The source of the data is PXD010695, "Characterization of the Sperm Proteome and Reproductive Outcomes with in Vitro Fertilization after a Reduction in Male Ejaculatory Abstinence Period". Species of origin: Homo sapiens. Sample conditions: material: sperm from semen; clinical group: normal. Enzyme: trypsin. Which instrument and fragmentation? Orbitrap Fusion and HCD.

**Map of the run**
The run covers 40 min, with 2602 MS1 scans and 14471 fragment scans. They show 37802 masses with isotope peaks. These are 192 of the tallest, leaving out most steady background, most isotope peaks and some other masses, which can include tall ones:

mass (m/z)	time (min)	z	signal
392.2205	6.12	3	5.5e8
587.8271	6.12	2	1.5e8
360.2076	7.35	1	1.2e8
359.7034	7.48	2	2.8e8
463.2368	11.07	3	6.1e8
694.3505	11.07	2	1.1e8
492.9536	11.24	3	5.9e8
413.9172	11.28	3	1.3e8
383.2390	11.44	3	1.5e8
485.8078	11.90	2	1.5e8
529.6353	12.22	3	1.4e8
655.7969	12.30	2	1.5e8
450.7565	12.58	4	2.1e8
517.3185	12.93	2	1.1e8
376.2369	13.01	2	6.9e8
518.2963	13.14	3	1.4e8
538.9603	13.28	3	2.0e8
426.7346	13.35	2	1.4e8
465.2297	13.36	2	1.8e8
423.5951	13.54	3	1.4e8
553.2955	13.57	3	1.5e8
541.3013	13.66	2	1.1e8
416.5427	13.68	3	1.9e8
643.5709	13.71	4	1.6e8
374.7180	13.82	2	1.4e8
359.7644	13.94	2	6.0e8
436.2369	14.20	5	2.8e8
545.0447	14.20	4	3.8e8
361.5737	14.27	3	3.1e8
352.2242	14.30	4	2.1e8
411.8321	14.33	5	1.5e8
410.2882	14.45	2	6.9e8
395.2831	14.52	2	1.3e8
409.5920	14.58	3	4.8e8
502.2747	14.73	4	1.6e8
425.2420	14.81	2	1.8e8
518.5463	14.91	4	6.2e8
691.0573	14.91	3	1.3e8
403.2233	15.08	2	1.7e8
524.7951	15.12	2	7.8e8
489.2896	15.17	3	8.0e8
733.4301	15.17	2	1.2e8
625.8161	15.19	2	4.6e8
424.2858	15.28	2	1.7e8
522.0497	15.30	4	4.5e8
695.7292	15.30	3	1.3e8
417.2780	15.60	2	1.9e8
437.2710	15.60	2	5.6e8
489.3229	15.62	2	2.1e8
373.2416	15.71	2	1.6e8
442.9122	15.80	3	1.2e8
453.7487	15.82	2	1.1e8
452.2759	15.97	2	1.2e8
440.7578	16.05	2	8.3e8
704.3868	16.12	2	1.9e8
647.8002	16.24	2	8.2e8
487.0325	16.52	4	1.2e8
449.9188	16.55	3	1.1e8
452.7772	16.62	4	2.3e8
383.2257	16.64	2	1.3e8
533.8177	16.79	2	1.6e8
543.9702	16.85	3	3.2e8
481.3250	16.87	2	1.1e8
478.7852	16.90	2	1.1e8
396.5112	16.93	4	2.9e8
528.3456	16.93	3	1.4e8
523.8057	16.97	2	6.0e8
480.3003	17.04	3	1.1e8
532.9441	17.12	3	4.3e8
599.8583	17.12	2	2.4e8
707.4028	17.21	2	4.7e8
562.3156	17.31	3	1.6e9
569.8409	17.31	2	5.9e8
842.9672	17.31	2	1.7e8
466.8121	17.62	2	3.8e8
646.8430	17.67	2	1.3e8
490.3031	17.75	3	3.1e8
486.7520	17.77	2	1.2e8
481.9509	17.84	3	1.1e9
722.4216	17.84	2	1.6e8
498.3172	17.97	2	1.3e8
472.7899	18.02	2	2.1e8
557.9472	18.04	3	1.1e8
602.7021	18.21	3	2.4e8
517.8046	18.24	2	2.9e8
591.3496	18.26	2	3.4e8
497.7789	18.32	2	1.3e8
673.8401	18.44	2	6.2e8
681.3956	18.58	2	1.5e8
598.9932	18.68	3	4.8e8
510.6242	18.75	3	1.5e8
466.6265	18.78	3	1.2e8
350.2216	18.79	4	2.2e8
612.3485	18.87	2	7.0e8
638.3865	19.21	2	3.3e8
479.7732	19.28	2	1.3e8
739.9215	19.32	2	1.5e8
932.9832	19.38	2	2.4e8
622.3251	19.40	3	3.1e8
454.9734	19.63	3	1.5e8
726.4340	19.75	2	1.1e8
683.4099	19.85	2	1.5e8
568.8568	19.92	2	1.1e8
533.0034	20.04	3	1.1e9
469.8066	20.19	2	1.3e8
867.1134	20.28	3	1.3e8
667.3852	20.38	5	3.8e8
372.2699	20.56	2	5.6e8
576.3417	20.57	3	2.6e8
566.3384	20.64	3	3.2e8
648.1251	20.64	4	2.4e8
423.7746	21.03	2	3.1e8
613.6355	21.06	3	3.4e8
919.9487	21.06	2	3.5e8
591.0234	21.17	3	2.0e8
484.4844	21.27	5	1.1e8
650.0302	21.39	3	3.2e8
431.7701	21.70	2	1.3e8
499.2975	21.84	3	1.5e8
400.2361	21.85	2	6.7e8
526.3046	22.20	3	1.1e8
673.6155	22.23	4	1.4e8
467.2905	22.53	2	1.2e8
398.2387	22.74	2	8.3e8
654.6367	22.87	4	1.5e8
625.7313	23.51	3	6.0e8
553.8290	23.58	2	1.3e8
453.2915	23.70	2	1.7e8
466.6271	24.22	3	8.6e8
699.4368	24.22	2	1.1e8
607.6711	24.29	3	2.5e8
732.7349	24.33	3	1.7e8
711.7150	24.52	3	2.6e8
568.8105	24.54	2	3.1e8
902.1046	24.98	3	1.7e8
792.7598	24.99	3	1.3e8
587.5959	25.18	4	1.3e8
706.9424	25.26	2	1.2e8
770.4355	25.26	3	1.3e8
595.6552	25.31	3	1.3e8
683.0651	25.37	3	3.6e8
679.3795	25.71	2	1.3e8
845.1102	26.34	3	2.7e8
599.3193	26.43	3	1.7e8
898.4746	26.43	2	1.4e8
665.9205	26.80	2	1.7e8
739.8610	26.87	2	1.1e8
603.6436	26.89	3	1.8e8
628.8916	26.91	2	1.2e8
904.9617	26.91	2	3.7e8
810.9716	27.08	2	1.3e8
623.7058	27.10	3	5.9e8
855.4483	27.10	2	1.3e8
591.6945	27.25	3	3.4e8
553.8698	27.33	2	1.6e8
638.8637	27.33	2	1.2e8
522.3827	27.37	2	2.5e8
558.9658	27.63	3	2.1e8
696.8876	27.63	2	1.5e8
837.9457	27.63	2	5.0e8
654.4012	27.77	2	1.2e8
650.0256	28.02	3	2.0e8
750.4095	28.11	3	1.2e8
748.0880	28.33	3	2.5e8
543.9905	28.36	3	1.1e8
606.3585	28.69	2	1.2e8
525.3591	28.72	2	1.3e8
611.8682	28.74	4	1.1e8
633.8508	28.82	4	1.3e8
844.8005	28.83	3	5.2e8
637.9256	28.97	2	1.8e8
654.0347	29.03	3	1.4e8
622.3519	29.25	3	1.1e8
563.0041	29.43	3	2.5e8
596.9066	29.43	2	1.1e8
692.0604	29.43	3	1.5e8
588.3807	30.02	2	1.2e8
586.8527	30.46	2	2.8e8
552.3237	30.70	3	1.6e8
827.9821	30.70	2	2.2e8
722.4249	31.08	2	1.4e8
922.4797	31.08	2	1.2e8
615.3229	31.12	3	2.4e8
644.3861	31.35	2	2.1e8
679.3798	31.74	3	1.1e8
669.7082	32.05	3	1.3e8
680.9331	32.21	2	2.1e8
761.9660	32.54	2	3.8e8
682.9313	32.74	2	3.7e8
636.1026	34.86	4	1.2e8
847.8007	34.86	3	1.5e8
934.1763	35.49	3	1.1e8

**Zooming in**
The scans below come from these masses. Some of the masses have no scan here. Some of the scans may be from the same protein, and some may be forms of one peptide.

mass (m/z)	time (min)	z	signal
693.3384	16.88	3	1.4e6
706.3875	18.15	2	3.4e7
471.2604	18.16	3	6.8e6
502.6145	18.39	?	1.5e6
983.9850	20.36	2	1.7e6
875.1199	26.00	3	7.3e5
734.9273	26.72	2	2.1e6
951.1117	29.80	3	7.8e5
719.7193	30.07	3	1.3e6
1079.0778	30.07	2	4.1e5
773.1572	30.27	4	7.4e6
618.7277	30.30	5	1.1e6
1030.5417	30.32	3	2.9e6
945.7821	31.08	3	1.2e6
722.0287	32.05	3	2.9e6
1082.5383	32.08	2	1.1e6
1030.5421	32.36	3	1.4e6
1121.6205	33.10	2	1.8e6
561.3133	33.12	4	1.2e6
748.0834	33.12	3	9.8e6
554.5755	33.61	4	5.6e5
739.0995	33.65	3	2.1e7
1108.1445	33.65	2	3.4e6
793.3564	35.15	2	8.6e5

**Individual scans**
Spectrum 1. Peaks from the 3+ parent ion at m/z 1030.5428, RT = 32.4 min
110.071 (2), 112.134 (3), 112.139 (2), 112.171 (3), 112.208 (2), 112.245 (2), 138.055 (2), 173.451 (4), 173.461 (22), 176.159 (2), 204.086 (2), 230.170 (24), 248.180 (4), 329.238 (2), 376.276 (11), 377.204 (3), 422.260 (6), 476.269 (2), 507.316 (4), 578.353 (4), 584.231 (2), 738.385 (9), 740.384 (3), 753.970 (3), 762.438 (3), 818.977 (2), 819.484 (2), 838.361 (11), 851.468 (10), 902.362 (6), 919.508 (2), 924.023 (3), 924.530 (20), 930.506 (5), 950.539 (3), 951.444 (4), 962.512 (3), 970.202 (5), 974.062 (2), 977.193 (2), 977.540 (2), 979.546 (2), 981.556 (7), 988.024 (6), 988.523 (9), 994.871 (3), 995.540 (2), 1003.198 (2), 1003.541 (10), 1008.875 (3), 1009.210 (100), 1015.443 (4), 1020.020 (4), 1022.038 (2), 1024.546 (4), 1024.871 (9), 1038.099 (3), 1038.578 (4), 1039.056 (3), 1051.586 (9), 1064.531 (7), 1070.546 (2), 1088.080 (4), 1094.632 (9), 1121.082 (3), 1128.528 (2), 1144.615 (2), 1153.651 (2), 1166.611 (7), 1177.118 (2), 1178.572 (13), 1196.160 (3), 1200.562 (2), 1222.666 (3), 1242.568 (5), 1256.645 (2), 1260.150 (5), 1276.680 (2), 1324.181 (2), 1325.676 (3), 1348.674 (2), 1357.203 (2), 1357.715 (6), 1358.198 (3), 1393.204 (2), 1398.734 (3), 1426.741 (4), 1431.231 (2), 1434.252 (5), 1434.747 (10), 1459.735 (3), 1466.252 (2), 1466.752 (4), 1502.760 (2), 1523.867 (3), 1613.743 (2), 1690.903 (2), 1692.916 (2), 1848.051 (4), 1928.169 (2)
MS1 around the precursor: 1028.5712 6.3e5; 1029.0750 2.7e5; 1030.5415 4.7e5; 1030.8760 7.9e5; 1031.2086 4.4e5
Match: (tmt)-M(ox)YC(cam)SDLLNPNLK(tmt)DTVIC(cam)AMK(tmt)
Reliability: very strong
Alternatives: none
From: Sperm acrosome membrane-associated protein 3 (SPACA3, Q8IXA5)
Marked peaks:
| m/z | ion |
|---|---|
| 1009.210 | precursor-CH4SO^3 |
| 230.170 | tag ion |
| 924.530 | y12^2 |
| 1178.572 | b8-CH4SO |
| 376.276 | y1 |
| 838.361 | b5-CH4SO |
| 851.468 | y5 |
| 1051.586 | y7 |
| 738.385 | y4 |
| 1094.632 | y15^2 |
| 1024.871 | precursor-NH3^3 |
| 1064.531 | b7-CH4SO |
| 981.556 | y13^2 |
| 1166.611 | y8 |
| 1357.715 | y19^2 13C |
| 902.362 | b5 |
| 1242.568 | b8 |
| 951.444 | b6-CH4SO |
| 507.316 | y2 |
| 578.353 | y3 |
| 1024.546 | precursor-H2O^3 |
| 1015.443 | b6 |
| 1848.051 | y12 |
| 1020.020 | b13^2 |
| 762.438 | y9^2 |
| 1038.099 | y14^2 |
| 1523.867 | y9 |
| 962.512 | b12^2 |
| 950.539 | y6 |
| 377.204 | b1 |
| 1128.528 | b7 |
| 1348.674 | b19-H2O^2 |
| 819.484 | y10^2 13C |
| 1357.203 | y19^2 |
| 1502.760 | b11-CH4SO |
| 476.269 | b2-CH4SO |
| 1070.546 | b14^2 |
| 818.977 | y10^2 |
| 1256.645 | b17^2 |

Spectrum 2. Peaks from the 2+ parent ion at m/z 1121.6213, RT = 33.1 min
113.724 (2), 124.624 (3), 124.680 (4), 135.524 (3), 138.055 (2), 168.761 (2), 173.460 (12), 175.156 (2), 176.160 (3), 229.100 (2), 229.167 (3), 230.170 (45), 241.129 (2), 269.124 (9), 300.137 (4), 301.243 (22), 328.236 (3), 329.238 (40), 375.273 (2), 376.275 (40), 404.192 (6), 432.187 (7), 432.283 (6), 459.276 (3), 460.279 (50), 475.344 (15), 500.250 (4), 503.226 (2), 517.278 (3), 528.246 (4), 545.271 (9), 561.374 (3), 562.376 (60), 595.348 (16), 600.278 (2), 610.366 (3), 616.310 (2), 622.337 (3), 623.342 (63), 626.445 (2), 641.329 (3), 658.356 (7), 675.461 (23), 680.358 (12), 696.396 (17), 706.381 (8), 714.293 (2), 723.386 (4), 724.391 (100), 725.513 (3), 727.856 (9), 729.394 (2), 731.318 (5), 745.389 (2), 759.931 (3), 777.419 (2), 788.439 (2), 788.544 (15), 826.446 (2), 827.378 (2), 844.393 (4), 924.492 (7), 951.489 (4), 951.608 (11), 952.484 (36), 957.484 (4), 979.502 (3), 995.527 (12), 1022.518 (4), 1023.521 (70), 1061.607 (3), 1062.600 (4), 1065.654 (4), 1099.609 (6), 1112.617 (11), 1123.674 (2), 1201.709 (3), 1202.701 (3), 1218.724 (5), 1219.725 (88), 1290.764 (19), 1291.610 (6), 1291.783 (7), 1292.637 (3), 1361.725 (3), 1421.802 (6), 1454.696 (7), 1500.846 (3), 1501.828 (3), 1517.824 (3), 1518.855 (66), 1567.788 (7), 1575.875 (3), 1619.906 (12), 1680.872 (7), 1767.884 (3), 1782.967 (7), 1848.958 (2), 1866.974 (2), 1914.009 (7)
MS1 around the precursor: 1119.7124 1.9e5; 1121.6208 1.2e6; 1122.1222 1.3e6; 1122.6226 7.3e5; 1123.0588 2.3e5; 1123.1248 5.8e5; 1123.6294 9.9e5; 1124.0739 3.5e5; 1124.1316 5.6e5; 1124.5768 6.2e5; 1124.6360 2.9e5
Match: (tmt)-VMYTPMAPGNYLISVK(tmt)
Reliability: very strong
Alternatives: none
From: Filamin-B (FLNB, O75369)
Marked peaks:
| m/z | ion |
|---|---|
| 724.391 | b4 |
| 1219.725 | y9 |
| 1023.521 | b7 |
| 1518.855 | y12 |
| 623.342 | b3 |
| 562.376 | y3 |
| 460.279 | b2 |
| 230.170 | tag ion |
| 329.238 | b1 |
| 376.275 | y1 |
| 952.484 | b6 |
| 675.461 | y4 |
| 301.243 | a1 |
| 1290.764 | y10 |
| 696.396 | a4 |
| 595.348 | a3 |
| 475.344 | y2 |
| 788.544 | y5 |
| 1619.906 | y13 |
| 995.527 | a7 |
| 951.608 | y6 |
| 1112.617 | precursor-H2O^2 |
| 269.124 | internal PGN |
| 545.271 | internal PGNYL |
| 706.381 | b4-H2O |
| 924.492 | a6 |
| 658.356 | internal PGNYLI |
| 1914.009 | y15 |
| 1680.872 | b13 |
| 1782.967 | y14 |
| 1454.696 | b11 |
| 432.187 | internal PGNY |
| 1567.788 | b12 |
| 432.283 | a2 |
| 1421.802 | y11 |
| 1065.654 | y7 |
| 300.137 | internal PMA |
| 610.366 | y9^2 |
| 1202.701 | y9-NH3 |
| 1501.828 | y12-NH3 |
| 759.931 | y12^2 |
| 1500.846 | y12-H2O |
| 1201.709 | y9-H2O |
| 229.100 | internal PM |
| 1848.958 | b15-H2O |
| 1866.974 | b15 |

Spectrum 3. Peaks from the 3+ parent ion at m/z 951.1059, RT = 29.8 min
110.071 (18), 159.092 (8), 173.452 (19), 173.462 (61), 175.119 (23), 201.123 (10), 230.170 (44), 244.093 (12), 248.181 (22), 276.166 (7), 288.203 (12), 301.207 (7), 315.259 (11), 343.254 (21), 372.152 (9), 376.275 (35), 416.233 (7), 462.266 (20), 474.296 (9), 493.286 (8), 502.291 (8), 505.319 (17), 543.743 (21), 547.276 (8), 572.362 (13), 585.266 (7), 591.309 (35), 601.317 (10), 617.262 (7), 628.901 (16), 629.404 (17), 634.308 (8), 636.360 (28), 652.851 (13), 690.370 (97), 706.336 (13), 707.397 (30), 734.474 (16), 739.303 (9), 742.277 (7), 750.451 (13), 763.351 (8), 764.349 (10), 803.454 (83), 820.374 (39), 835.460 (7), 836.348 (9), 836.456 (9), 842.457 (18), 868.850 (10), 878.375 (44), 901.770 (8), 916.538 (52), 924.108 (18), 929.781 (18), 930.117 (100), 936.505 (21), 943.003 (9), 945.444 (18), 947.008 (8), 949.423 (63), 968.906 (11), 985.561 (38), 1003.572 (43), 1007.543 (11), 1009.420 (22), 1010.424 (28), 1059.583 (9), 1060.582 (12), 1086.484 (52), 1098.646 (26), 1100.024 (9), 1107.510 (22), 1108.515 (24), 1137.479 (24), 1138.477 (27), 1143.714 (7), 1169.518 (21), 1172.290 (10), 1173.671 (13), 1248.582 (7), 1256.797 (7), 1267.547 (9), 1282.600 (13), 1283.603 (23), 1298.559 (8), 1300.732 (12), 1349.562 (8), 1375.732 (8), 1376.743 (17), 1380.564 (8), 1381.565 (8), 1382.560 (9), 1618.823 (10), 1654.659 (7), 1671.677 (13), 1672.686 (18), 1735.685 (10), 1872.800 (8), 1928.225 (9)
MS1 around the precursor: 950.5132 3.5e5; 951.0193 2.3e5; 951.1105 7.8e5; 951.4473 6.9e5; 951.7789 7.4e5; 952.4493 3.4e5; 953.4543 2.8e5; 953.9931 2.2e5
Match: (tmt)-IMTDIISIGSDNEM(ox)HENDESVTR
Reliability: strong
Alternatives: none
From: Equatorin (EQTN, Q9NQ60)
Marked peaks:
| m/z | ion |
|---|---|
| 690.370 | b4 |
| 803.454 | b5 |
| 949.423 | y8 |
| 1086.484 | y9 |
| 916.538 | b6 |
| 230.170 | tag ion |
| 1003.572 | b7 |
| 820.374 | y7 |
| 985.561 | b7-H2O |
| 591.309 | y5 |
| 1098.646 | b8-H2O |
| 175.119 | y1 |
| 543.743 | y9^2 |
| 1169.518 | y10-CH4SO |
| 343.254 | b1 |
| 462.266 | y4 |
| 110.071 | immonium H |
| 945.444 | precursor-NH3^3 |
| 929.781 | precursor-CH4SO^3 |
| 1672.686 | y15-CH4SO 13C |
| 706.336 | y6 |
| 1671.677 | y15-CH4SO |
| 1173.671 | b9 |
| 315.259 | a1 |
| 1735.685 | y15 |
| 1618.823 | b13 |
| 474.296 | b2 |
| 1375.732 | b11 |
| 1298.559 | y11-CH4SO |
| 617.262 | y10^2 |
| 276.166 | y2 |
| 585.266 | y10-CH4SO^2 |

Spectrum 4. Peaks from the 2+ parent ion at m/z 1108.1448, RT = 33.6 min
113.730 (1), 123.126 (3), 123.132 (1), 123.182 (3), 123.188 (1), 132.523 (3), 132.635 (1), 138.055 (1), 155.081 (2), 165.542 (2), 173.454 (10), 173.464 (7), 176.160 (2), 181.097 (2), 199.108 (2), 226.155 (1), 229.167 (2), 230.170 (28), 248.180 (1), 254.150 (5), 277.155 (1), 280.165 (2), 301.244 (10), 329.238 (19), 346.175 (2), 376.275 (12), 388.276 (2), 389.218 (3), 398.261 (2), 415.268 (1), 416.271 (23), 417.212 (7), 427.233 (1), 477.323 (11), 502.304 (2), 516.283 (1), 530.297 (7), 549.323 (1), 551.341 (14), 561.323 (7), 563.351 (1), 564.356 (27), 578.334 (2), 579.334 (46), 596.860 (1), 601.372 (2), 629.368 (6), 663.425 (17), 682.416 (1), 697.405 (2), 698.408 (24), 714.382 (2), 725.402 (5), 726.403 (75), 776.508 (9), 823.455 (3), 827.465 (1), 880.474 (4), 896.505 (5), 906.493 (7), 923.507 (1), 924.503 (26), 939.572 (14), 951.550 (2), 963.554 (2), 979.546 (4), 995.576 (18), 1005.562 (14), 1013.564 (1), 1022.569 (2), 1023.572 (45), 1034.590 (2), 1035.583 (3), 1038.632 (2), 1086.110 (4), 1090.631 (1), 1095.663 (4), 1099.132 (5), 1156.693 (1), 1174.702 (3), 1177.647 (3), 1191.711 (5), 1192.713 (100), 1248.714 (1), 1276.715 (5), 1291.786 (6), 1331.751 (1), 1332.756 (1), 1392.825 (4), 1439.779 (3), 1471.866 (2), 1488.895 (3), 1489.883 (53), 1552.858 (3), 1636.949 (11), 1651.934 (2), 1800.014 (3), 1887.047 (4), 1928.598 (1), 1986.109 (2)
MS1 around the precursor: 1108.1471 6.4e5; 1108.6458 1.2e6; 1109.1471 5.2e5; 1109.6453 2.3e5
Match: (tmt)-VSYFPTVPGVYIVSTK(tmt)
Reliability: very strong
Alternatives: none
From: Filamin-B (FLNB, O75369)
Marked peaks:
| m/z | ion |
|---|---|
| 1192.713 | y9 |
| 726.403 | b4 |
| 1489.883 | y12 |
| 579.334 | b3 |
| 1023.572 | b7 |
| 230.170 | tag ion |
| 564.356 | y3 |
| 924.503 | b6 |
| 698.408 | a4 |
| 416.271 | b2 |
| 329.238 | b1 |
| 995.576 | a7 |
| 663.425 | y4 |
| 939.572 | y6 |
| 551.341 | a3 |
| 1005.562 | b7-H2O |
| 376.275 | y1 |
| 477.323 | y2 |
| 1636.949 | y13 |
| 301.244 | a1 |
| 776.508 | y5 |
| 561.323 | b3-H2O |
| 906.493 | b6-H2O |
| 530.297 | internal PGVYI |
| 417.212 | internal PGVY |
| 1291.786 | y10 |
| 629.368 | internal PGVYIV |
| 1099.132 | precursor-H2O^2 |
| 896.505 | a6 |
| 254.150 | internal VPG |
| 1276.715 | b10 |
| 1887.047 | y15 |
| 1392.825 | y11 |
| 1095.663 | y8 |
| 1552.858 | b12 |
| 823.455 | b5 |
| 1174.702 | y9-H2O |
| 1439.779 | b11 |
| 1177.647 | b9 |
| 1800.014 | y14 |
| 1651.934 | b13 |
| 1038.632 | y7 |
| 388.276 | a2 |
| 398.261 | b2-H2O |
| 155.081 | internal PG |
| 1471.866 | y12-H2O |
| 181.097 | internal PT-H2O |
| 199.108 | internal PT |
| 346.175 | internal FPT |
| 596.860 | y9^2 |
| 1248.714 | a10 |
| 277.155 | internal YI |

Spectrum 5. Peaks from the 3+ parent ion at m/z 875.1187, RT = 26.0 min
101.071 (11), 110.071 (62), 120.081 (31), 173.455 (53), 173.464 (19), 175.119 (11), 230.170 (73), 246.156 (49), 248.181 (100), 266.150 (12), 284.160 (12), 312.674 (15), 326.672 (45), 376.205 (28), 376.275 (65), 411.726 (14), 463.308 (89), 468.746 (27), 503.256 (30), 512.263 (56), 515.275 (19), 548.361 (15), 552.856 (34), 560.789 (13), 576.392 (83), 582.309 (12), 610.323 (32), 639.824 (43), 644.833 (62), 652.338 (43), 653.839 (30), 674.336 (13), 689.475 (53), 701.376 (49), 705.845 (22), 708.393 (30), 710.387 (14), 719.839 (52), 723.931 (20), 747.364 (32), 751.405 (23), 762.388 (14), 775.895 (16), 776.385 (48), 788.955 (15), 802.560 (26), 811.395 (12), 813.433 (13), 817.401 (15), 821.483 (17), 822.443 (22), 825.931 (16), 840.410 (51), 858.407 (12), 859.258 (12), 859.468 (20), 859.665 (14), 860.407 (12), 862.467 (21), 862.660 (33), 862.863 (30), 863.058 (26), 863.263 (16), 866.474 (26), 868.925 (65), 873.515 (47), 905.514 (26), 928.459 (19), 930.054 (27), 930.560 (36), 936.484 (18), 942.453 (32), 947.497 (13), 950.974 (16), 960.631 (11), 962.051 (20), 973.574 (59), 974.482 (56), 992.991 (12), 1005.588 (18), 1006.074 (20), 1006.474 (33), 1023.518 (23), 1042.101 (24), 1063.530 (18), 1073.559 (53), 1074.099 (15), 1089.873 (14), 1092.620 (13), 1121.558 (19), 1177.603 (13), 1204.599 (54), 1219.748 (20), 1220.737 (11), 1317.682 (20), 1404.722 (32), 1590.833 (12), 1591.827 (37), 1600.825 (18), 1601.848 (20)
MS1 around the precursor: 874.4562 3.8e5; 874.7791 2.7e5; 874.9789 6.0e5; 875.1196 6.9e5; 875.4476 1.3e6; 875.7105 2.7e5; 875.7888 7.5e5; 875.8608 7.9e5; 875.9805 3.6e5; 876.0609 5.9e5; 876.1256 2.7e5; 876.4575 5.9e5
Match: (tmt)-NGNHVANSPVSIMVVQSEIGDAR
Reliability: very strong
Alternatives: none
From: Filamin-B (FLNB, O75369)
Marked peaks:
| m/z | ion |
|---|---|
| 230.170 | tag ion |
| 644.833 | b11-H2O^2 |
| 110.071 | immonium H |
| 512.263 | b8^2 |
| 974.482 | y9 |
| 1204.599 | y11 |
| 1073.559 | y10 |
| 246.156 | y2 |
| 701.376 | b12-H2O^2 |
| 326.672 | b4^2 |
| 652.338 | b4 |
| 610.323 | b10^2 |
| 747.364 | y7 |
| 1404.722 | y13 |
| 503.256 | b8-H2O^2 |
| 653.839 | b11^2 |
| 376.205 | b5^2 |
| 468.746 | b7^2 |
| 751.405 | b5 |
| 1023.518 | b8 |
| 822.443 | b6 |
| 1317.682 | y12 |
| 928.459 | y18-NH3^2 |
| 515.275 | b3 |
| 936.484 | b7 |
| 1600.825 | y15 |
| 775.895 | b13^2 |
| 710.387 | b12^2 |
| 411.726 | b6^2 |
| 560.789 | b9^2 |
| 284.160 | internal SPV |
| 266.150 | y5^2 |
| 175.119 | y1 |
| 101.071 | immonium Q |

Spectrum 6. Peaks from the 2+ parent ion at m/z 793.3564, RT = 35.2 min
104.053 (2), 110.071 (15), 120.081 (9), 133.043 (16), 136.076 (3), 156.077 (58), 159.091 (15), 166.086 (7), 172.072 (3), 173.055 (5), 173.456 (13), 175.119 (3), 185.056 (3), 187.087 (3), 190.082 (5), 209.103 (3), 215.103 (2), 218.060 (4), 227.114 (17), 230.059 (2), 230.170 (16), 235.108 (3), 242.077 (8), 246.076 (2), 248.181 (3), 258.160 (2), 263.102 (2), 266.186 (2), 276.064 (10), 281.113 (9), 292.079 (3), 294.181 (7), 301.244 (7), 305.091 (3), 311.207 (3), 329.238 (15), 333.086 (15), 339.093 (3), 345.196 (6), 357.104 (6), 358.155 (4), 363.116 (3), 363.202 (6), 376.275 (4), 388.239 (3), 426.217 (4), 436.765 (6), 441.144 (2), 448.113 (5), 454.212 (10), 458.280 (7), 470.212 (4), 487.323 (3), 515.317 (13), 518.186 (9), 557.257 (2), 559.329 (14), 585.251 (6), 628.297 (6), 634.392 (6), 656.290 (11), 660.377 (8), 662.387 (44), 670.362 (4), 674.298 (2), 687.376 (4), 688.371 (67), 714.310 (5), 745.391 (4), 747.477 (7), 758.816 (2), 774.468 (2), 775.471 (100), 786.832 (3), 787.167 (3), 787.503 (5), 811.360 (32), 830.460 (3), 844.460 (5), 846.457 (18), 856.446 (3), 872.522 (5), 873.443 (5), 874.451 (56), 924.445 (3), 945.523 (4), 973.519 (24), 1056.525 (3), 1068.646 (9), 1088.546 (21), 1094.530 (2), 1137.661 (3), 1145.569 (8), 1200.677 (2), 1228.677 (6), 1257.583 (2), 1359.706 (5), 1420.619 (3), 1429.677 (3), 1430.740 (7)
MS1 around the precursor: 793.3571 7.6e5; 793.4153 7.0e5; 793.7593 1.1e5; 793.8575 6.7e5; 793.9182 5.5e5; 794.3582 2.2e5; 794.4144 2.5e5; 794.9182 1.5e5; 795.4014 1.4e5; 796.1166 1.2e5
Match: (tmt)-DLTEWVDGC(cam)DF
Reliability: very strong
Alternatives: none
From: Sperm acrosome membrane-associated protein 3 (SPACA3, Q8IXA5)
Marked peaks:
| m/z | ion |
|---|---|
| 688.371 | b4 |
| 874.451 | b5 |
| 973.519 | b6 |
| 1088.546 | b7 |
| 846.457 | a5 |
| 230.170 | tag ion |
| 133.043 | immonium C(cam) |
| 159.091 | immonium W |
| 333.086 | internal DGC(cam) |
| 559.329 | b3 |
| 120.081 | immonium F |
| 281.113 | y2 |
| 1145.569 | b8 |
| 660.377 | a4 |
| 458.280 | b2 |
| 166.086 | y1 |
| 345.196 | b1 |
| 448.113 | internal DGC(cam)D |
| 945.523 | a6 |
| 670.362 | b4-H2O |
| 856.446 | b5-H2O |
| 1420.619 | b10 |
| 441.144 | y3 |
| 263.102 | y2-H2O |

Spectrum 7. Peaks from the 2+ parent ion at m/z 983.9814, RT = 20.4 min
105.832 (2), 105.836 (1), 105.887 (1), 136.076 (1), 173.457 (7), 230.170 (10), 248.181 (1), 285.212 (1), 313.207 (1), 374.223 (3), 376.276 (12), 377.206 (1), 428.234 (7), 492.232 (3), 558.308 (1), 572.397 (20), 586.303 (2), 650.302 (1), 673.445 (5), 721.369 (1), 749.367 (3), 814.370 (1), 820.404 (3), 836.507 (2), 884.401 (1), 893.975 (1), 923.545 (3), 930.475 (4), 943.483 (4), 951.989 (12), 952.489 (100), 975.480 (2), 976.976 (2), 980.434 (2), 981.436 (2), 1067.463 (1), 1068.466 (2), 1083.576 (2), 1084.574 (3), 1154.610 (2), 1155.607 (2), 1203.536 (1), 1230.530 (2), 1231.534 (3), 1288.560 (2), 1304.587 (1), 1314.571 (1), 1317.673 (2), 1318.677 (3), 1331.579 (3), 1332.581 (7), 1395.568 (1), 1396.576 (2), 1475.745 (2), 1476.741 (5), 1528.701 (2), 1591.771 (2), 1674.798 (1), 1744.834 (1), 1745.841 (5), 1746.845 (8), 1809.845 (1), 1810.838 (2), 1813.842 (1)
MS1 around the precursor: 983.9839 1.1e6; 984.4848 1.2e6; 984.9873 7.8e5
Match: (tmt)-M(ox)DGTYAC(cam)SYTPVK(tmt)
Reliability: very strong
Alternatives: none
From: Filamin-B (FLNB, O75369)
Marked peaks:
| m/z | ion |
|---|---|
| 572.397 | y3 |
| 951.989 | precursor-CH4SO^2 |
| 376.276 | y1 |
| 230.170 | tag ion |
| 428.234 | b2-CH4SO |
| 673.445 | y4 |
| 1331.579 | b10-CH4SO |
| 923.545 | y6 |
| 1084.574 | y7 13C |
| 749.367 | b5-CH4SO |
| 820.404 | b6-CH4SO |
| 492.232 | b2 |
| 586.303 | b4-CH4SO |
| 1155.607 | y8 13C |
| 1083.576 | y7 |
| 1154.610 | y8 |
| 836.507 | y5 |
| 981.436 | b7-CH4SO 13C |
| 980.434 | b7-CH4SO |
| 1068.466 | b8-CH4SO 13C |
| 1230.530 | b9-CH4SO |
| 1396.576 | b10 13C |
| 1317.673 | y9 |
| 975.480 | precursor-NH3^2 |
| 1475.745 | y11 |
| 377.206 | b1 |
| 1067.463 | b8-CH4SO |
| 884.401 | b6 |
| 650.302 | b4 |
| 1395.568 | b10 |
| 136.076 | immonium Y |

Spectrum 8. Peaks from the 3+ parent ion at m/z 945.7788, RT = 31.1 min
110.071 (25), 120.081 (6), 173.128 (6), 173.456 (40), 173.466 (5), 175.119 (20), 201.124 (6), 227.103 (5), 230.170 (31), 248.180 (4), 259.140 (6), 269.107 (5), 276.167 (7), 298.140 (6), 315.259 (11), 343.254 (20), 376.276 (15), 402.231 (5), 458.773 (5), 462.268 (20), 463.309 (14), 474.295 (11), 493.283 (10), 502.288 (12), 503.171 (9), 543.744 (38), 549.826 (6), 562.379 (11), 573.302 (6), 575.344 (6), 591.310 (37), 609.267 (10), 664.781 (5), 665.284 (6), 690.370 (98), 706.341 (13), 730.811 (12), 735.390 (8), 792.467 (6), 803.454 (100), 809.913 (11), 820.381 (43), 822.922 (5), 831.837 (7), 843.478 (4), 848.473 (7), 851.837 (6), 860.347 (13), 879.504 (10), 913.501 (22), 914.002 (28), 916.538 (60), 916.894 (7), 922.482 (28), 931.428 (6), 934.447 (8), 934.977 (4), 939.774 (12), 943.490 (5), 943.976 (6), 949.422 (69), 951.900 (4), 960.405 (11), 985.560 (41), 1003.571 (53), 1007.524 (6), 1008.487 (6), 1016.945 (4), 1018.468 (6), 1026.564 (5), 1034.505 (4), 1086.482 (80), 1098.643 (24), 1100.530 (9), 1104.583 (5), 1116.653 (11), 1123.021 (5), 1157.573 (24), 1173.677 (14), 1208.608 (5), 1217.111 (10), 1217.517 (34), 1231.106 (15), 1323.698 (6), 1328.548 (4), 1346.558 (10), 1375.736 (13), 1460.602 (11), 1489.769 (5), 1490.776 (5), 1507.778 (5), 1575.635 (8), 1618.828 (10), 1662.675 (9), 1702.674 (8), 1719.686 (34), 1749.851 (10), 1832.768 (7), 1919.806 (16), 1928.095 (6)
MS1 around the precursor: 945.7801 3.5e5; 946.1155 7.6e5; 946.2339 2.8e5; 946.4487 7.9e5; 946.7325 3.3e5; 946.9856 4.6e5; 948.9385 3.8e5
Compared with scan 3, the neutral mass is about 15.98 Da lighter. The peaks in common include that scan's y2, y4, y5, y6, y7, y8, y9 and y9^2. Moved by the same mass, divided by the ion's charge: scan 3's y10^2 to 609.267, y15 to 1719.686.
Match: (tmt)-IMTDIISIGSDNEMHENDESVTR
Reliability: very strong
Alternatives: none
From: Equatorin (EQTN, Q9NQ60)
Marked peaks:
| m/z | ion |
|---|---|
| 803.454 | b5 |
| 690.370 | b4 |
| 1086.482 | y9 |
| 949.422 | y8 |
| 916.538 | b6 |
| 1003.571 | b7 |
| 820.381 | y7 |
| 985.560 | b7-H2O |
| 543.744 | y9^2 |
| 591.310 | y5 |
| 1217.517 | y10 |
| 1719.686 | y15 |
| 230.170 | tag ion |
| 110.071 | immonium H |
| 1098.643 | b8-H2O |
| 175.119 | y1 |
| 343.254 | b1 |
| 462.268 | y4 |
| 1919.806 | y17 |
| 1173.677 | b9 |
| 1375.736 | b11 |
| 860.347 | y15^2 |
| 706.341 | y6 |
| 730.811 | y12^2 |
| 939.774 | precursor-H2O^3 |
| 474.295 | b2 |
| 315.259 | a1 |
| 1460.602 | y12 |
| 1116.653 | b8 |
| 960.405 | y17^2 |
| 609.267 | y10^2 |
| 1749.851 | b14 |
| 1618.828 | b13 |
| 1346.558 | y11 |
| 1662.675 | y14 |
| 1702.674 | y15-NH3 |
| 1575.635 | y13 |
| 1832.768 | y16 |
| 916.894 | y16^2 |
| 831.837 | y14^2 |
| 276.167 | y2 |
| 201.124 | internal IS |
| 575.344 | b3 |
| 1008.487 | b16^2 |
| 665.284 | y11-H2O^2 13C |
| 573.302 | y5-H2O |
| 259.140 | y2-NH3 |
| 173.128 | internal IS-CO |
| 851.837 | y15-NH3^2 |
| 1123.021 | b18^2 |
| 1490.776 | b12 13C |
| 1489.769 | b12 |
| 664.781 | y11-H2O^2 |
| 269.107 | internal MH |
| 1016.945 | y18^2 |
| 951.900 | y17-NH3^2 |
| 1328.548 | y11-H2O |

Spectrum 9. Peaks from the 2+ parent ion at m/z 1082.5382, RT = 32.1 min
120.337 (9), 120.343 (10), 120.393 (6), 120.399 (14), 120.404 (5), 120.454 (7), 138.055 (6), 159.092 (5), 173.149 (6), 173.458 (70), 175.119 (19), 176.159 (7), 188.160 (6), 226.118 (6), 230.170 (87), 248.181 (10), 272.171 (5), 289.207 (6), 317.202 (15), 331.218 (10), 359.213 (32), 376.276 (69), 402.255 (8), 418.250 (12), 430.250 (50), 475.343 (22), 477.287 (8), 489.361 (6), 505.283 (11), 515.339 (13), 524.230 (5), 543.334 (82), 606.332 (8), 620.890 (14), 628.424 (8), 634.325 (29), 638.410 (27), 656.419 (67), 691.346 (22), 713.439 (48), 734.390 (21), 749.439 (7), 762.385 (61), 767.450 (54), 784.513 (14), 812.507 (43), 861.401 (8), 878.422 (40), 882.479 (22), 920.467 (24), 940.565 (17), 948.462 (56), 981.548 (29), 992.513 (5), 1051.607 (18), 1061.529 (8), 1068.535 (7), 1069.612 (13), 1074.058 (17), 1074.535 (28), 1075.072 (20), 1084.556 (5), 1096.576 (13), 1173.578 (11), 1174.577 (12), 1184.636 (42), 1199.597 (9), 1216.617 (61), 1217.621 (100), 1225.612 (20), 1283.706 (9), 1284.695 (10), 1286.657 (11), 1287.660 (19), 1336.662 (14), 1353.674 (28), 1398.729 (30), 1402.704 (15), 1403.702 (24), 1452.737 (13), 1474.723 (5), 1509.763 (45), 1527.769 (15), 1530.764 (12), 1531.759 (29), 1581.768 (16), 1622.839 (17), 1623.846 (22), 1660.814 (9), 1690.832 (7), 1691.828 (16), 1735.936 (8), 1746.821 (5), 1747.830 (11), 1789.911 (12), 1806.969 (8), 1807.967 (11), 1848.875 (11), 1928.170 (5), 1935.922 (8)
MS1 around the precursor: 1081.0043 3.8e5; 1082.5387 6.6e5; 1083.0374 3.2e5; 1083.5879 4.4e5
Match: (tmt)-STSEGAWPQLPSGLSMMR
Reliability: very strong
Alternatives: none
From: Gasdermin-D (GSDMD, P57764)
Marked peaks:
| m/z | ion |
|---|---|
| 230.170 | tag ion |
| 762.385 | b6 |
| 1216.617 | y11 |
| 948.462 | b7 |
| 1509.763 | b13-H2O |
| 878.422 | y8 |
| 634.325 | b4 |
| 920.467 | a7 |
| 1403.702 | y12 13C |
| 1623.846 | b14-H2O 13C |
| 691.346 | b5 |
| 734.390 | a6 |
| 175.119 | y1 |
| 1622.839 | b14-H2O |
| 317.202 | b1 |
| 1402.704 | y12 |
| 1527.769 | b13 |
| 1452.737 | b12-H2O |
| 1174.577 | b9 13C |
| 1530.764 | y14 |
| 418.250 | b2 |
| 505.283 | b3 |
| 1286.657 | b10 |
| 1173.578 | b9 |
| 1199.597 | y11-NH3 |
| 606.332 | a4 |
| 477.287 | a3 |
| 861.401 | y8-NH3 |
| 289.207 | a1 |
| 159.092 | immonium W |
| 1746.821 | y16 |
| 524.230 | y4 |

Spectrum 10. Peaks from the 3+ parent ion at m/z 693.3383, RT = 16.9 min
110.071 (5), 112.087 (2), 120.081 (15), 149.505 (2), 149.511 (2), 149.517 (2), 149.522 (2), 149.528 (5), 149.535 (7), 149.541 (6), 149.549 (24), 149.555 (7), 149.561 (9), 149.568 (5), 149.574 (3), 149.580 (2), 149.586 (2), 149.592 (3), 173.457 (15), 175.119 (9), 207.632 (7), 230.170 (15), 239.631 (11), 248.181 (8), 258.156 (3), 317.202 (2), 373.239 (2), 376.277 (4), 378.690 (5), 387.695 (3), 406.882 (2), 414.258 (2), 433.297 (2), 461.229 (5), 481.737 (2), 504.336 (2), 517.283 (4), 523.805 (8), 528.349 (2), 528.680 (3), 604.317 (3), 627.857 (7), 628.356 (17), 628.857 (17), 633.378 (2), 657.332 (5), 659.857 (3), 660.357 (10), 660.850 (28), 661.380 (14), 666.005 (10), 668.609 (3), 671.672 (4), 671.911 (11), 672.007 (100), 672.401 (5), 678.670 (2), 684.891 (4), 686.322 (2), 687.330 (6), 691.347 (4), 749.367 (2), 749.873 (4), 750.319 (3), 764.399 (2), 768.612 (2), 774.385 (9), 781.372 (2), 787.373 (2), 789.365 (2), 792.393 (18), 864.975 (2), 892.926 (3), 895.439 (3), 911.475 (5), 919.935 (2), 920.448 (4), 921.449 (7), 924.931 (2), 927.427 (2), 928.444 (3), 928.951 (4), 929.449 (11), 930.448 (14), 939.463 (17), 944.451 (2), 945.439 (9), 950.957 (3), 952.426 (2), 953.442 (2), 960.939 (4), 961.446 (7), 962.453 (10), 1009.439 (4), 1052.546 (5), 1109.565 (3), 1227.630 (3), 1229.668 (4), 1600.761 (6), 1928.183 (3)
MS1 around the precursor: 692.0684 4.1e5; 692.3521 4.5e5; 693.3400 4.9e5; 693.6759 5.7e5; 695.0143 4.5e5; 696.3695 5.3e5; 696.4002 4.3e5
Match: (tmt)-SAESSTFLGTTSSDM(ox)RR
Reliability: very strong
Alternatives: none
From: Equatorin (EQTN, Q9NQ60)
Marked peaks:
| m/z | ion |
|---|---|
| 672.007 | precursor-CH4SO^3 |
| 792.393 | b6 |
| 939.463 | b7 |
| 230.170 | tag ion |
| 120.081 | immonium F |
| 239.631 | y3^2 |
| 175.119 | y1 |
| 774.385 | b6-H2O |
| 921.449 | b7-H2O |
| 207.632 | y3-CH4SO^2 |
| 687.330 | precursor-H2O^3 |
| 1600.761 | b14 |
| 1052.546 | b8 |
| 461.229 | y3-NH3 |
| 1009.439 | y9-NH3 |
| 517.283 | b3 |
| 749.873 | y14-CH4SO^2 13C |
| 691.347 | b5 |
| 750.319 | y6-NH3 |
| 604.317 | b4 |
| 1109.565 | b9 |
| 749.367 | y14-CH4SO^2 |
| 317.202 | b1 |
| 414.258 | y3-CH4SO |
| 781.372 | y14^2 |
| 112.087 | immonium R-NH3 |
| 764.399 | a6 |

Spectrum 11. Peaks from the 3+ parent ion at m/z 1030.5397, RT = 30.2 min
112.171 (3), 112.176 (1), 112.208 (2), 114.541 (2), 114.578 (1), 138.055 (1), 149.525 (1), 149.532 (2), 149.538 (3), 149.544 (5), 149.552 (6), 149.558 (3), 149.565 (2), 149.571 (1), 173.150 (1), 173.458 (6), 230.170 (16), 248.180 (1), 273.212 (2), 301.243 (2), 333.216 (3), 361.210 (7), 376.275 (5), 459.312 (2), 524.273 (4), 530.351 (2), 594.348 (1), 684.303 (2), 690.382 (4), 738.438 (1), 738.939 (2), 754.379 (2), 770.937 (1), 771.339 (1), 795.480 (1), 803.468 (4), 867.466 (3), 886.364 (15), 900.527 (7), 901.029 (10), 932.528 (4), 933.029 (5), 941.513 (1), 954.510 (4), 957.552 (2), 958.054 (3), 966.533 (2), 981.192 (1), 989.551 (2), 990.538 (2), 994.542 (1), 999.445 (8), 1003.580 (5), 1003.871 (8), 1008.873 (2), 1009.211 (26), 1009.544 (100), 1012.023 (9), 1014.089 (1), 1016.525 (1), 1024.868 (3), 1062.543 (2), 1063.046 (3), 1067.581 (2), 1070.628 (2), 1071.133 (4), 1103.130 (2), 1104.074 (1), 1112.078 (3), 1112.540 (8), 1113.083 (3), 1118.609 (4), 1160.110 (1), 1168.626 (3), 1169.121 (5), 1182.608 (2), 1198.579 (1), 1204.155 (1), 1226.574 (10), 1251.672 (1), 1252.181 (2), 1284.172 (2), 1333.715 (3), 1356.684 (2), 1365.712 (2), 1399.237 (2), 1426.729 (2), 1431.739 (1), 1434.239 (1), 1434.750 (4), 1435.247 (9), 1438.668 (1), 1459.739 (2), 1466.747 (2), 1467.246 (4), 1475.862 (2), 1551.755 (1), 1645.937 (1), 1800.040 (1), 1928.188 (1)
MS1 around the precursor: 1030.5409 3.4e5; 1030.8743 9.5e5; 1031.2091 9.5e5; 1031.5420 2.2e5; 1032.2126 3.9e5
Match: (tmt)-MYC(cam)SDLLNPNLK(tmt)DTVIC(cam)AM(ox)K(tmt)
Reliability: very strong
Alternatives: none
From: Sperm acrosome membrane-associated protein 3 (SPACA3, Q8IXA5)
Marked peaks:
| m/z | ion |
|---|---|
| 1009.211 | precursor-CH4SO^3 |
| 230.170 | tag ion |
| 886.364 | b5 |
| 1226.574 | b8 |
| 901.029 | y12-CH4SO^2 13C |
| 1012.023 | b13^2 |
| 1112.540 | b7 |
| 999.445 | b6 |
| 900.527 | y12-CH4SO^2 |
| 361.210 | b1 |
| 1003.580 | y7-CH4SO |
| 933.029 | y12^2 13C |
| 1169.121 | b16^2 13C |
| 376.275 | y1 |
| 690.382 | y4-CH4SO |
| 803.468 | y5-CH4SO |
| 524.273 | b2 |
| 932.528 | y12^2 |
| 1118.609 | y8-CH4SO |
| 954.510 | b12^2 |
| 1063.046 | b14^2 13C |
| 958.054 | y13-CH4SO^2 13C |
| 1024.868 | precursor-NH3^3 |
| 333.216 | a1 |
| 1168.626 | b16^2 |
| 1112.078 | b15^2 |
| 867.466 | y5 |
| 684.303 | b3 |
| 754.379 | y4 |
| 1067.581 | y7 |
| 1062.543 | b14^2 |
| 957.552 | y13-CH4SO^2 |
| 1284.172 | b18^2 |
| 1182.608 | y8 |
| 530.351 | y3-CH4SO |
| 459.312 | y2-CH4SO |
| 989.551 | y13^2 |
| 1475.862 | y9-CH4SO |
| 1356.684 | y19-NH3^2 |
| 966.533 | y6 |
| 1198.579 | a8 |
| 1800.040 | y12-CH4SO |
| 594.348 | y3 |
| 771.339 | b4 |
| 1160.110 | b16-NH3^2 |

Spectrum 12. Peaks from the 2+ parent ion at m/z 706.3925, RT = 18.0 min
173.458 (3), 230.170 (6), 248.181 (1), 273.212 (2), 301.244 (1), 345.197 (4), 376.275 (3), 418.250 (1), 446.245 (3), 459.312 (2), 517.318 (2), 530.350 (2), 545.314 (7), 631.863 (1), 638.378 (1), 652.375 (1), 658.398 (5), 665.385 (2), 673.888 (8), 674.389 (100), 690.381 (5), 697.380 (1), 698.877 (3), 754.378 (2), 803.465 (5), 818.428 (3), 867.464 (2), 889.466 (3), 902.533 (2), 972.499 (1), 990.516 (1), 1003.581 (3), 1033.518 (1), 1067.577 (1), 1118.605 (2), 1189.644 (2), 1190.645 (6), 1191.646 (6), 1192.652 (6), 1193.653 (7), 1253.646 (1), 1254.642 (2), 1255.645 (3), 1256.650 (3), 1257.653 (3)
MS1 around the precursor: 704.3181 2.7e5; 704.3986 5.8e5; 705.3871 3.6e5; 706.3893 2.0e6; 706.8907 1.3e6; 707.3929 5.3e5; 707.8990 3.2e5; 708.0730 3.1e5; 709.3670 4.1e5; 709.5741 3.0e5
Against scan 11, the neutral mass is about 1677.83 Da lighter. Shared peaks include that scan's y1, y4, y5 and y7.
Match: (tmt)-DTVIC(cam)AM(ox)K(tmt)
Reliability: strong
Alternatives: none
From: Sperm acrosome membrane-associated protein 3 (SPACA3, Q8IXA5)
Marked peaks:
| m/z | ion |
|---|---|
| 674.389 | precursor-CH4SO^2 |
| 545.314 | b3 |
| 230.170 | tag ion |
| 658.398 | b4 |
| 690.381 | y4-CH4SO |
| 803.465 | y5-CH4SO |
| 345.197 | b1 |
| 446.245 | b2 |
| 818.428 | b5 |
| 889.466 | b6 |
| 376.275 | y1 |
| 1003.581 | y7-CH4SO |
| 459.312 | y2-CH4SO |
| 754.378 | y4 |
| 867.464 | y5 |
| 530.350 | y3-CH4SO |
| 517.318 | a3 |
| 902.533 | y6-CH4SO |
| 697.380 | precursor-H2O^2 |
| 972.499 | b7-CH4SO |
| 418.250 | a2 |
| 1067.577 | y7 |

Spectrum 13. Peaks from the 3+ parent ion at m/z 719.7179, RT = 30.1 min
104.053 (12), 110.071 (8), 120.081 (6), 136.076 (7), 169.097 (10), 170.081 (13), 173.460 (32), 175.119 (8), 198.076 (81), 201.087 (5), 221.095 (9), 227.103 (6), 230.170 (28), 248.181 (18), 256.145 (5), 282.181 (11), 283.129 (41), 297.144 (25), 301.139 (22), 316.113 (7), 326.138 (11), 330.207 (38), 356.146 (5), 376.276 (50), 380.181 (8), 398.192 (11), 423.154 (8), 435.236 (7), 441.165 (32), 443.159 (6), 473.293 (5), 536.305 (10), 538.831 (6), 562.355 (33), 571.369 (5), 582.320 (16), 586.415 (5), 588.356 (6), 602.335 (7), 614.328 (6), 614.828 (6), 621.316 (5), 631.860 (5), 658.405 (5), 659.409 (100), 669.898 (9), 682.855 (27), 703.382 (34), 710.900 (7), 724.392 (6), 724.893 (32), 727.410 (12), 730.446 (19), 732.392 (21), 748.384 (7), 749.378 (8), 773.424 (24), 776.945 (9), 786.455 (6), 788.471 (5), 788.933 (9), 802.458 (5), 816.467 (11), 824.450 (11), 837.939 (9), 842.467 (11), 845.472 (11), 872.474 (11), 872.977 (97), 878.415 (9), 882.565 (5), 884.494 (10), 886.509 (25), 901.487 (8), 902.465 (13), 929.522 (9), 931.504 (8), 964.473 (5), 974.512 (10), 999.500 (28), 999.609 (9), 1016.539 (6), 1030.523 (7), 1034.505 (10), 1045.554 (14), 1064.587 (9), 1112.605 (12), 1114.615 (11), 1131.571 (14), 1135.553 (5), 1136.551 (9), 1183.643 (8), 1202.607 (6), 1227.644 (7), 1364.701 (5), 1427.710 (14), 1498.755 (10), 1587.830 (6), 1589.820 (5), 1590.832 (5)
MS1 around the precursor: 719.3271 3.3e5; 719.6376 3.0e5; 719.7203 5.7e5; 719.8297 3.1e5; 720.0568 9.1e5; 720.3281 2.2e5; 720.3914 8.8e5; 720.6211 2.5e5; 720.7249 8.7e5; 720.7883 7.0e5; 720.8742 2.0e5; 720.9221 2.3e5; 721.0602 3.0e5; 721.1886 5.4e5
Match: (tmt)-PVTEK(succ)DLAEDAPWK(tmt)
Reliability: strong
Alternatives: none
From: Filamin-B (FLNB, O75369)
Marked peaks:
| m/z | ion |
|---|---|
| 659.409 | y3 |
| 376.276 | y1 |
| 330.207 | y3^2 |
| 562.355 | y2 |
| 230.170 | tag ion |
| 730.446 | y4 |
| 1045.554 | y7 |
| 1427.710 | b10 |
| 1112.605 | b7 |
| 845.472 | y5 |
| 974.512 | y6 |
| 884.494 | b5 |
| 1498.755 | b11 |
| 1183.643 | b8 |
| 316.113 | internal AED |

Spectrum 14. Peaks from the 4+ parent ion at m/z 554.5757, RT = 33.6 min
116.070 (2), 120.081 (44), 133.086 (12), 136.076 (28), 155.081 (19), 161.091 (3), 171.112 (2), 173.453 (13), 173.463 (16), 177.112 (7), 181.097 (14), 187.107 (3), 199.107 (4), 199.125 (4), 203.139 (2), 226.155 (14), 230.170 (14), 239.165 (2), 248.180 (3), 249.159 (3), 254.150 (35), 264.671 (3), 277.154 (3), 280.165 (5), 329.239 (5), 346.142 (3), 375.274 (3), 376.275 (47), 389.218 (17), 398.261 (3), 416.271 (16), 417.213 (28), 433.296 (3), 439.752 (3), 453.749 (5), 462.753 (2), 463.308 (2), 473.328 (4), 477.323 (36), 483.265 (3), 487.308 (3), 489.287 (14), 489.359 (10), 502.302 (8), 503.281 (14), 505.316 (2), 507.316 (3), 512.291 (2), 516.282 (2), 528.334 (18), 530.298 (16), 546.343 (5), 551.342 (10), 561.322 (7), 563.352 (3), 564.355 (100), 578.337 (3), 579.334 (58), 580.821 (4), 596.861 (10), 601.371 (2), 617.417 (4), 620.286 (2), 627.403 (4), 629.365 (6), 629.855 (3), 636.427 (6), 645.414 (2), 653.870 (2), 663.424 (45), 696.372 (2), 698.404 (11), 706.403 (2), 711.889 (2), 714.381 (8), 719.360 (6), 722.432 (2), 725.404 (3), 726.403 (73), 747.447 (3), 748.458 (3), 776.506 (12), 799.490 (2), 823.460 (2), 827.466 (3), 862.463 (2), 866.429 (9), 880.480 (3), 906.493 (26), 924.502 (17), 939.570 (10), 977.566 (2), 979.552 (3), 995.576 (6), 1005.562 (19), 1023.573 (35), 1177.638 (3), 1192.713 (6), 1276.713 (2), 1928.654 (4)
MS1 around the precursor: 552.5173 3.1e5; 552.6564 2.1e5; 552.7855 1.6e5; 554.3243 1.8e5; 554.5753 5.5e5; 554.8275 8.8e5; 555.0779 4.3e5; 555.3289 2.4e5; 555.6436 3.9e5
The same neutral mass as scan 4, at another charge and at about the same time. Shared peaks include that scan's y1, y2, y3, y4, y5, y6, y9 and y9^2.
Match: (tmt)-VSYFPTVPGVYIVSTK(tmt)
Reliability: very strong
Alternatives: none
From: Filamin-B (FLNB, O75369)
Marked peaks:
| m/z | ion |
|---|---|
| 564.355 | y3 |
| 726.403 | b4 |
| 579.334 | b3 |
| 376.275 | y1 |
| 663.424 | y4 |
| 120.081 | immonium F |
| 477.323 | y2 |
| 254.150 | internal VPG |
| 1023.573 | b7 |
| 417.213 | internal PGVY |
| 136.076 | immonium Y |
| 906.493 | b6-H2O |
| 155.081 | internal PG |
| 1005.562 | b7-H2O |
| 924.502 | b6 |
| 530.298 | internal PGVYI |
| 416.271 | b2 |
| 230.170 | tag ion |
| 181.097 | internal PT-H2O |
| 776.506 | y5 |
| 698.404 | a4 |
| 551.342 | a3 |
| 939.570 | y6 |
| 596.861 | y9^2 |
| 561.322 | b3-H2O |
| 1192.713 | y9 |
| 629.365 | internal PGVYIV |
| 995.576 | a7 |
| 329.239 | b1 |
| 546.343 | y3-H2O |
| 199.107 | internal PT |
| 1177.638 | b9 |
| 277.154 | internal YI |
| 187.107 | internal VS |
| 249.159 | internal YI-CO |
| 398.261 | b2-H2O |
| 1276.713 | b10 |
| 239.165 | y2^2 |
| 645.414 | y4-H2O |
| 171.112 | internal PT-CO |
| 823.460 | b5 |

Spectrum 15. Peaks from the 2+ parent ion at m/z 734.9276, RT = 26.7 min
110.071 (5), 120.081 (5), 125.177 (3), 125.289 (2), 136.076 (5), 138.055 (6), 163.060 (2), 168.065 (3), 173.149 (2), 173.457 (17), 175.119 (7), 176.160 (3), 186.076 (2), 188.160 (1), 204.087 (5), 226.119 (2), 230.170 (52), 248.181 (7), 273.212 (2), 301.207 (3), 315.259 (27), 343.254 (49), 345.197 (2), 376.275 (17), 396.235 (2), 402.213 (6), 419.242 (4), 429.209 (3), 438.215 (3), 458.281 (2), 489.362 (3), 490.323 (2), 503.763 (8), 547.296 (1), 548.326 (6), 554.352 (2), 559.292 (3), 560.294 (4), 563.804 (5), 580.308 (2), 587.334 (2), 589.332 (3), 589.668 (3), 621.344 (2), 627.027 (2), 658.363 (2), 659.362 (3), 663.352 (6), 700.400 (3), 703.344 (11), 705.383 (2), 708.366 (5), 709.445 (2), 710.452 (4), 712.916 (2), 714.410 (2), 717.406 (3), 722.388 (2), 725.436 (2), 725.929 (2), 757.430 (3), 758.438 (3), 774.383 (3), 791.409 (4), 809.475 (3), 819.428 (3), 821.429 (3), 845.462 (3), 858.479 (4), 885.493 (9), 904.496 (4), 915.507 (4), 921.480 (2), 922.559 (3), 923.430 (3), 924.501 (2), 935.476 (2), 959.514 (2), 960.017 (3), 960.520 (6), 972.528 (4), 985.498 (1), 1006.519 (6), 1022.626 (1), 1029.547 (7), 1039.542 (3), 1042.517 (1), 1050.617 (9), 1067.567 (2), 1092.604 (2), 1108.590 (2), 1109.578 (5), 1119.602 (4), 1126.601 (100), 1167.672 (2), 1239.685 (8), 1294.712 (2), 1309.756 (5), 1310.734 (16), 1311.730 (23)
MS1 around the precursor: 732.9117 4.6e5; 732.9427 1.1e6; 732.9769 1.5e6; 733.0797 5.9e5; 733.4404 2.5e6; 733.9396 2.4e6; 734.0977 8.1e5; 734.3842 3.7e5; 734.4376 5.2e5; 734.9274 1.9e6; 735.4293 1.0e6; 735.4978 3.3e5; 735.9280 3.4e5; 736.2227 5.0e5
Match: (tmt)-LPGGPTGLQPFR
Reliability: very strong
Alternatives: none
From: Kelch repeat and BTB domain-containing protein 11 (KBTBD11, O94819)
Marked peaks:
| m/z | ion |
|---|---|
| 1126.601 | y11 |
| 230.170 | tag ion |
| 343.254 | b1 |
| 315.259 | a1 |
| 1050.617 | b9 |
| 175.119 | y1 |
| 1029.547 | y10 |
| 402.213 | y3-NH3 |
| 563.804 | y11^2 |
| 120.081 | immonium F |
| 1109.578 | y11-NH3 |
| 915.507 | y8 |
| 972.528 | y9 |
| 419.242 | y3 |
| 922.559 | b8 |
| 809.475 | b7 |
| 717.406 | y6 |
| 554.352 | b4 |
| 725.929 | precursor-H2O^2 |
| 1108.590 | y11-H2O |
| 226.119 | internal QP |
| 547.296 | y4 |
| 1022.626 | a9 |

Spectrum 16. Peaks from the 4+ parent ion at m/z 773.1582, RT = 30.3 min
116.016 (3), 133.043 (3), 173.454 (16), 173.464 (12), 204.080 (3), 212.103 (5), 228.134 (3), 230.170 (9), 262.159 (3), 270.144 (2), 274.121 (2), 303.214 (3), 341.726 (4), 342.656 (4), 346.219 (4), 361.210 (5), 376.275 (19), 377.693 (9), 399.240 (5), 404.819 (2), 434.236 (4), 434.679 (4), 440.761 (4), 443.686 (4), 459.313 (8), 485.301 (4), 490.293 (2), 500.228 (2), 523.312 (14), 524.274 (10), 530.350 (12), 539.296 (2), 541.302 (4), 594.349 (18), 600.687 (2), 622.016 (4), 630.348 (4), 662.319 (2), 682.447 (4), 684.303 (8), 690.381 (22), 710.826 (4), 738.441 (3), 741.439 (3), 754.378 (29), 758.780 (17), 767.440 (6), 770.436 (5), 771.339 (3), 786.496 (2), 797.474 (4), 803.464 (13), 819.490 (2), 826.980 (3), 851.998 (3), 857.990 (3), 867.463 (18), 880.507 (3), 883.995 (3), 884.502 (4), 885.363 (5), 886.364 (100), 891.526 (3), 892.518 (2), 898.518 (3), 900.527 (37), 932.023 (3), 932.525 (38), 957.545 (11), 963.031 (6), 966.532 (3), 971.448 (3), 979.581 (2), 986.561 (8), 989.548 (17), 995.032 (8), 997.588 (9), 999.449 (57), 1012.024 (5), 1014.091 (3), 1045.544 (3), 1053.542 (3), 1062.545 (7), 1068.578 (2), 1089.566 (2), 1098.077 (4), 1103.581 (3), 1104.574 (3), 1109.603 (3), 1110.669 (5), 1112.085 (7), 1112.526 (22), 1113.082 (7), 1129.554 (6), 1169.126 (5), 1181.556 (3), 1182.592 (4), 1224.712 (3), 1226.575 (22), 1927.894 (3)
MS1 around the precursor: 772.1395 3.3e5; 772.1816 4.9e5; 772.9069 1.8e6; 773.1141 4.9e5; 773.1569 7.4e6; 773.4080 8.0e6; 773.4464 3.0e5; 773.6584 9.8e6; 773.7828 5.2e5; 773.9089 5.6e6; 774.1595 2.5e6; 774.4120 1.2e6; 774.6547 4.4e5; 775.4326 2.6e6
The same neutral mass as scan 11, at another charge and at about the same time. The peaks in common include scan 11's b15^2, y1, y3, y4, y5, y6, y12^2 and y13^2.
Match: (tmt)-MYC(cam)SDLLNPNLK(tmt)DTVIC(cam)AM(ox)K(tmt)
Reliability: very strong
Alternatives: none
From: Sperm acrosome membrane-associated protein 3 (SPACA3, Q8IXA5)
Marked peaks:
| m/z | ion |
|---|---|
| 886.364 | b5 |
| 999.449 | b6 |
| 932.525 | y12^2 |
| 900.527 | y12-CH4SO^2 |
| 754.378 | y4 |
| 690.381 | y4-CH4SO |
| 1112.526 | b7 |
| 1226.575 | b8 |
| 376.275 | y1 |
| 867.463 | y5 |
| 594.349 | y3 |
| 989.548 | y13^2 |
| 523.312 | y2 |
| 803.464 | y5-CH4SO |
| 530.350 | y3-CH4SO |
| 957.545 | y13-CH4SO^2 |
| 524.274 | b2 |
| 377.693 | y4^2 |
| 230.170 | tag ion |
| 459.313 | y2-CH4SO |
| 684.303 | b3 |
| 1062.545 | b14^2 |
| 1112.085 | b15^2 |
| 361.210 | b1 |
| 212.103 | internal NP |
| 770.436 | y9^2 |
| 1012.024 | b13^2 |
| 797.474 | internal PNLK(tmt)D |
| 884.502 | y11^2 13C |
| 622.016 | y12^3 |
| 682.447 | internal PNLK(tmt) |
| 434.236 | y5^2 |
| 966.532 | y6 |
| 1053.542 | b14-H2O^2 |
| 826.980 | y10^2 |
| 883.995 | y11^2 |
| 898.518 | internal PNLK(tmt)DT |
| 771.339 | b4 |
| 851.998 | y11-CH4SO^2 |
| 971.448 | a6 |
| 133.043 | immonium C(cam) |
| 228.134 | internal LN |
| 738.441 | y9-CH4SO^2 |
| 262.159 | y2^2 |
| 274.121 | internal IC(cam) |

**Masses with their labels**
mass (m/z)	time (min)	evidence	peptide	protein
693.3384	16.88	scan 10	(tmt)-SAESSTFLGTTSSDM(ox)RR	EQTN
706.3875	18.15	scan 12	(tmt)-DTVIC(cam)AM(ox)K(tmt)	SPACA3
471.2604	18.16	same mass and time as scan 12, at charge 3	(tmt)-DTVIC(cam)AM(ox)K(tmt)	SPACA3
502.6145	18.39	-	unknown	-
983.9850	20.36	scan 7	(tmt)-M(ox)DGTYAC(cam)SYTPVK(tmt)	FLNB
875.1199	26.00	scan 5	(tmt)-NGNHVANSPVSIMVVQSEIGDAR	FLNB
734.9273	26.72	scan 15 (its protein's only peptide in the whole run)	(tmt)-LPGGPTGLQPFR	KBTBD11 (rests on one peptide)
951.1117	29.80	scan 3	(tmt)-IMTDIISIGSDNEM(ox)HENDESVTR	EQTN
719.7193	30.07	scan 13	(tmt)-PVTEK(succ)DLAEDAPWK(tmt)	FLNB
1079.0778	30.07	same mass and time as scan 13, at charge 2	(tmt)-PVTEK(succ)DLAEDAPWK(tmt)	FLNB
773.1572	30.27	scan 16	(tmt)-MYC(cam)SDLLNPNLK(tmt)DTVIC(cam)AM(ox)K(tmt)	SPACA3
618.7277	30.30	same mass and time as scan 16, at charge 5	(tmt)-MYC(cam)SDLLNPNLK(tmt)DTVIC(cam)AM(ox)K(tmt)	SPACA3
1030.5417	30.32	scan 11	(tmt)-MYC(cam)SDLLNPNLK(tmt)DTVIC(cam)AM(ox)K(tmt)	SPACA3
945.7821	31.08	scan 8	(tmt)-IMTDIISIGSDNEMHENDESVTR	EQTN
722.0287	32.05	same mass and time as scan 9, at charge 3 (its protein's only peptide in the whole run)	(tmt)-STSEGAWPQLPSGLSMMR	GSDMD (rests on one peptide)
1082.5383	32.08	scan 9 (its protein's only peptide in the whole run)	(tmt)-STSEGAWPQLPSGLSMMR	GSDMD (rests on one peptide)
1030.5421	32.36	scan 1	(tmt)-M(ox)YC(cam)SDLLNPNLK(tmt)DTVIC(cam)AMK(tmt)	SPACA3
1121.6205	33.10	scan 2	(tmt)-VMYTPMAPGNYLISVK(tmt)	FLNB
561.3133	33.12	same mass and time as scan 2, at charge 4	(tmt)-VMYTPMAPGNYLISVK(tmt)	FLNB
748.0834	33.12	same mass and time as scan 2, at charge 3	(tmt)-VMYTPMAPGNYLISVK(tmt)	FLNB
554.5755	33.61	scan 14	(tmt)-VSYFPTVPGVYIVSTK(tmt)	FLNB
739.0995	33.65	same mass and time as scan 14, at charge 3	(tmt)-VSYFPTVPGVYIVSTK(tmt)	FLNB
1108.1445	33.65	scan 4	(tmt)-VSYFPTVPGVYIVSTK(tmt)	FLNB
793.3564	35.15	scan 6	(tmt)-DLTEWVDGC(cam)DF	SPACA3

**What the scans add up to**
- Scans 1, 6, 11, 12 and 16: 3 peptides of Sperm acrosome membrane-associated protein 3 (SPACA3, Q8IXA5). These scans cover residues 164-183 and 205-215 of its 215 residues.
- Scans 2, 4, 5, 7, 13 and 14: 5 peptides of Filamin-B (FLNB, O75369). These scans cover residues 2-15, 700-712, 1981-2003, 2059-2074 and 2440-2455 of its 2602 residues.
- Scans 3, 8 and 10: 2 peptides of Equatorin (EQTN, Q9NQ60). These scans cover residues 246-262 and 272-294 of its 294 residues.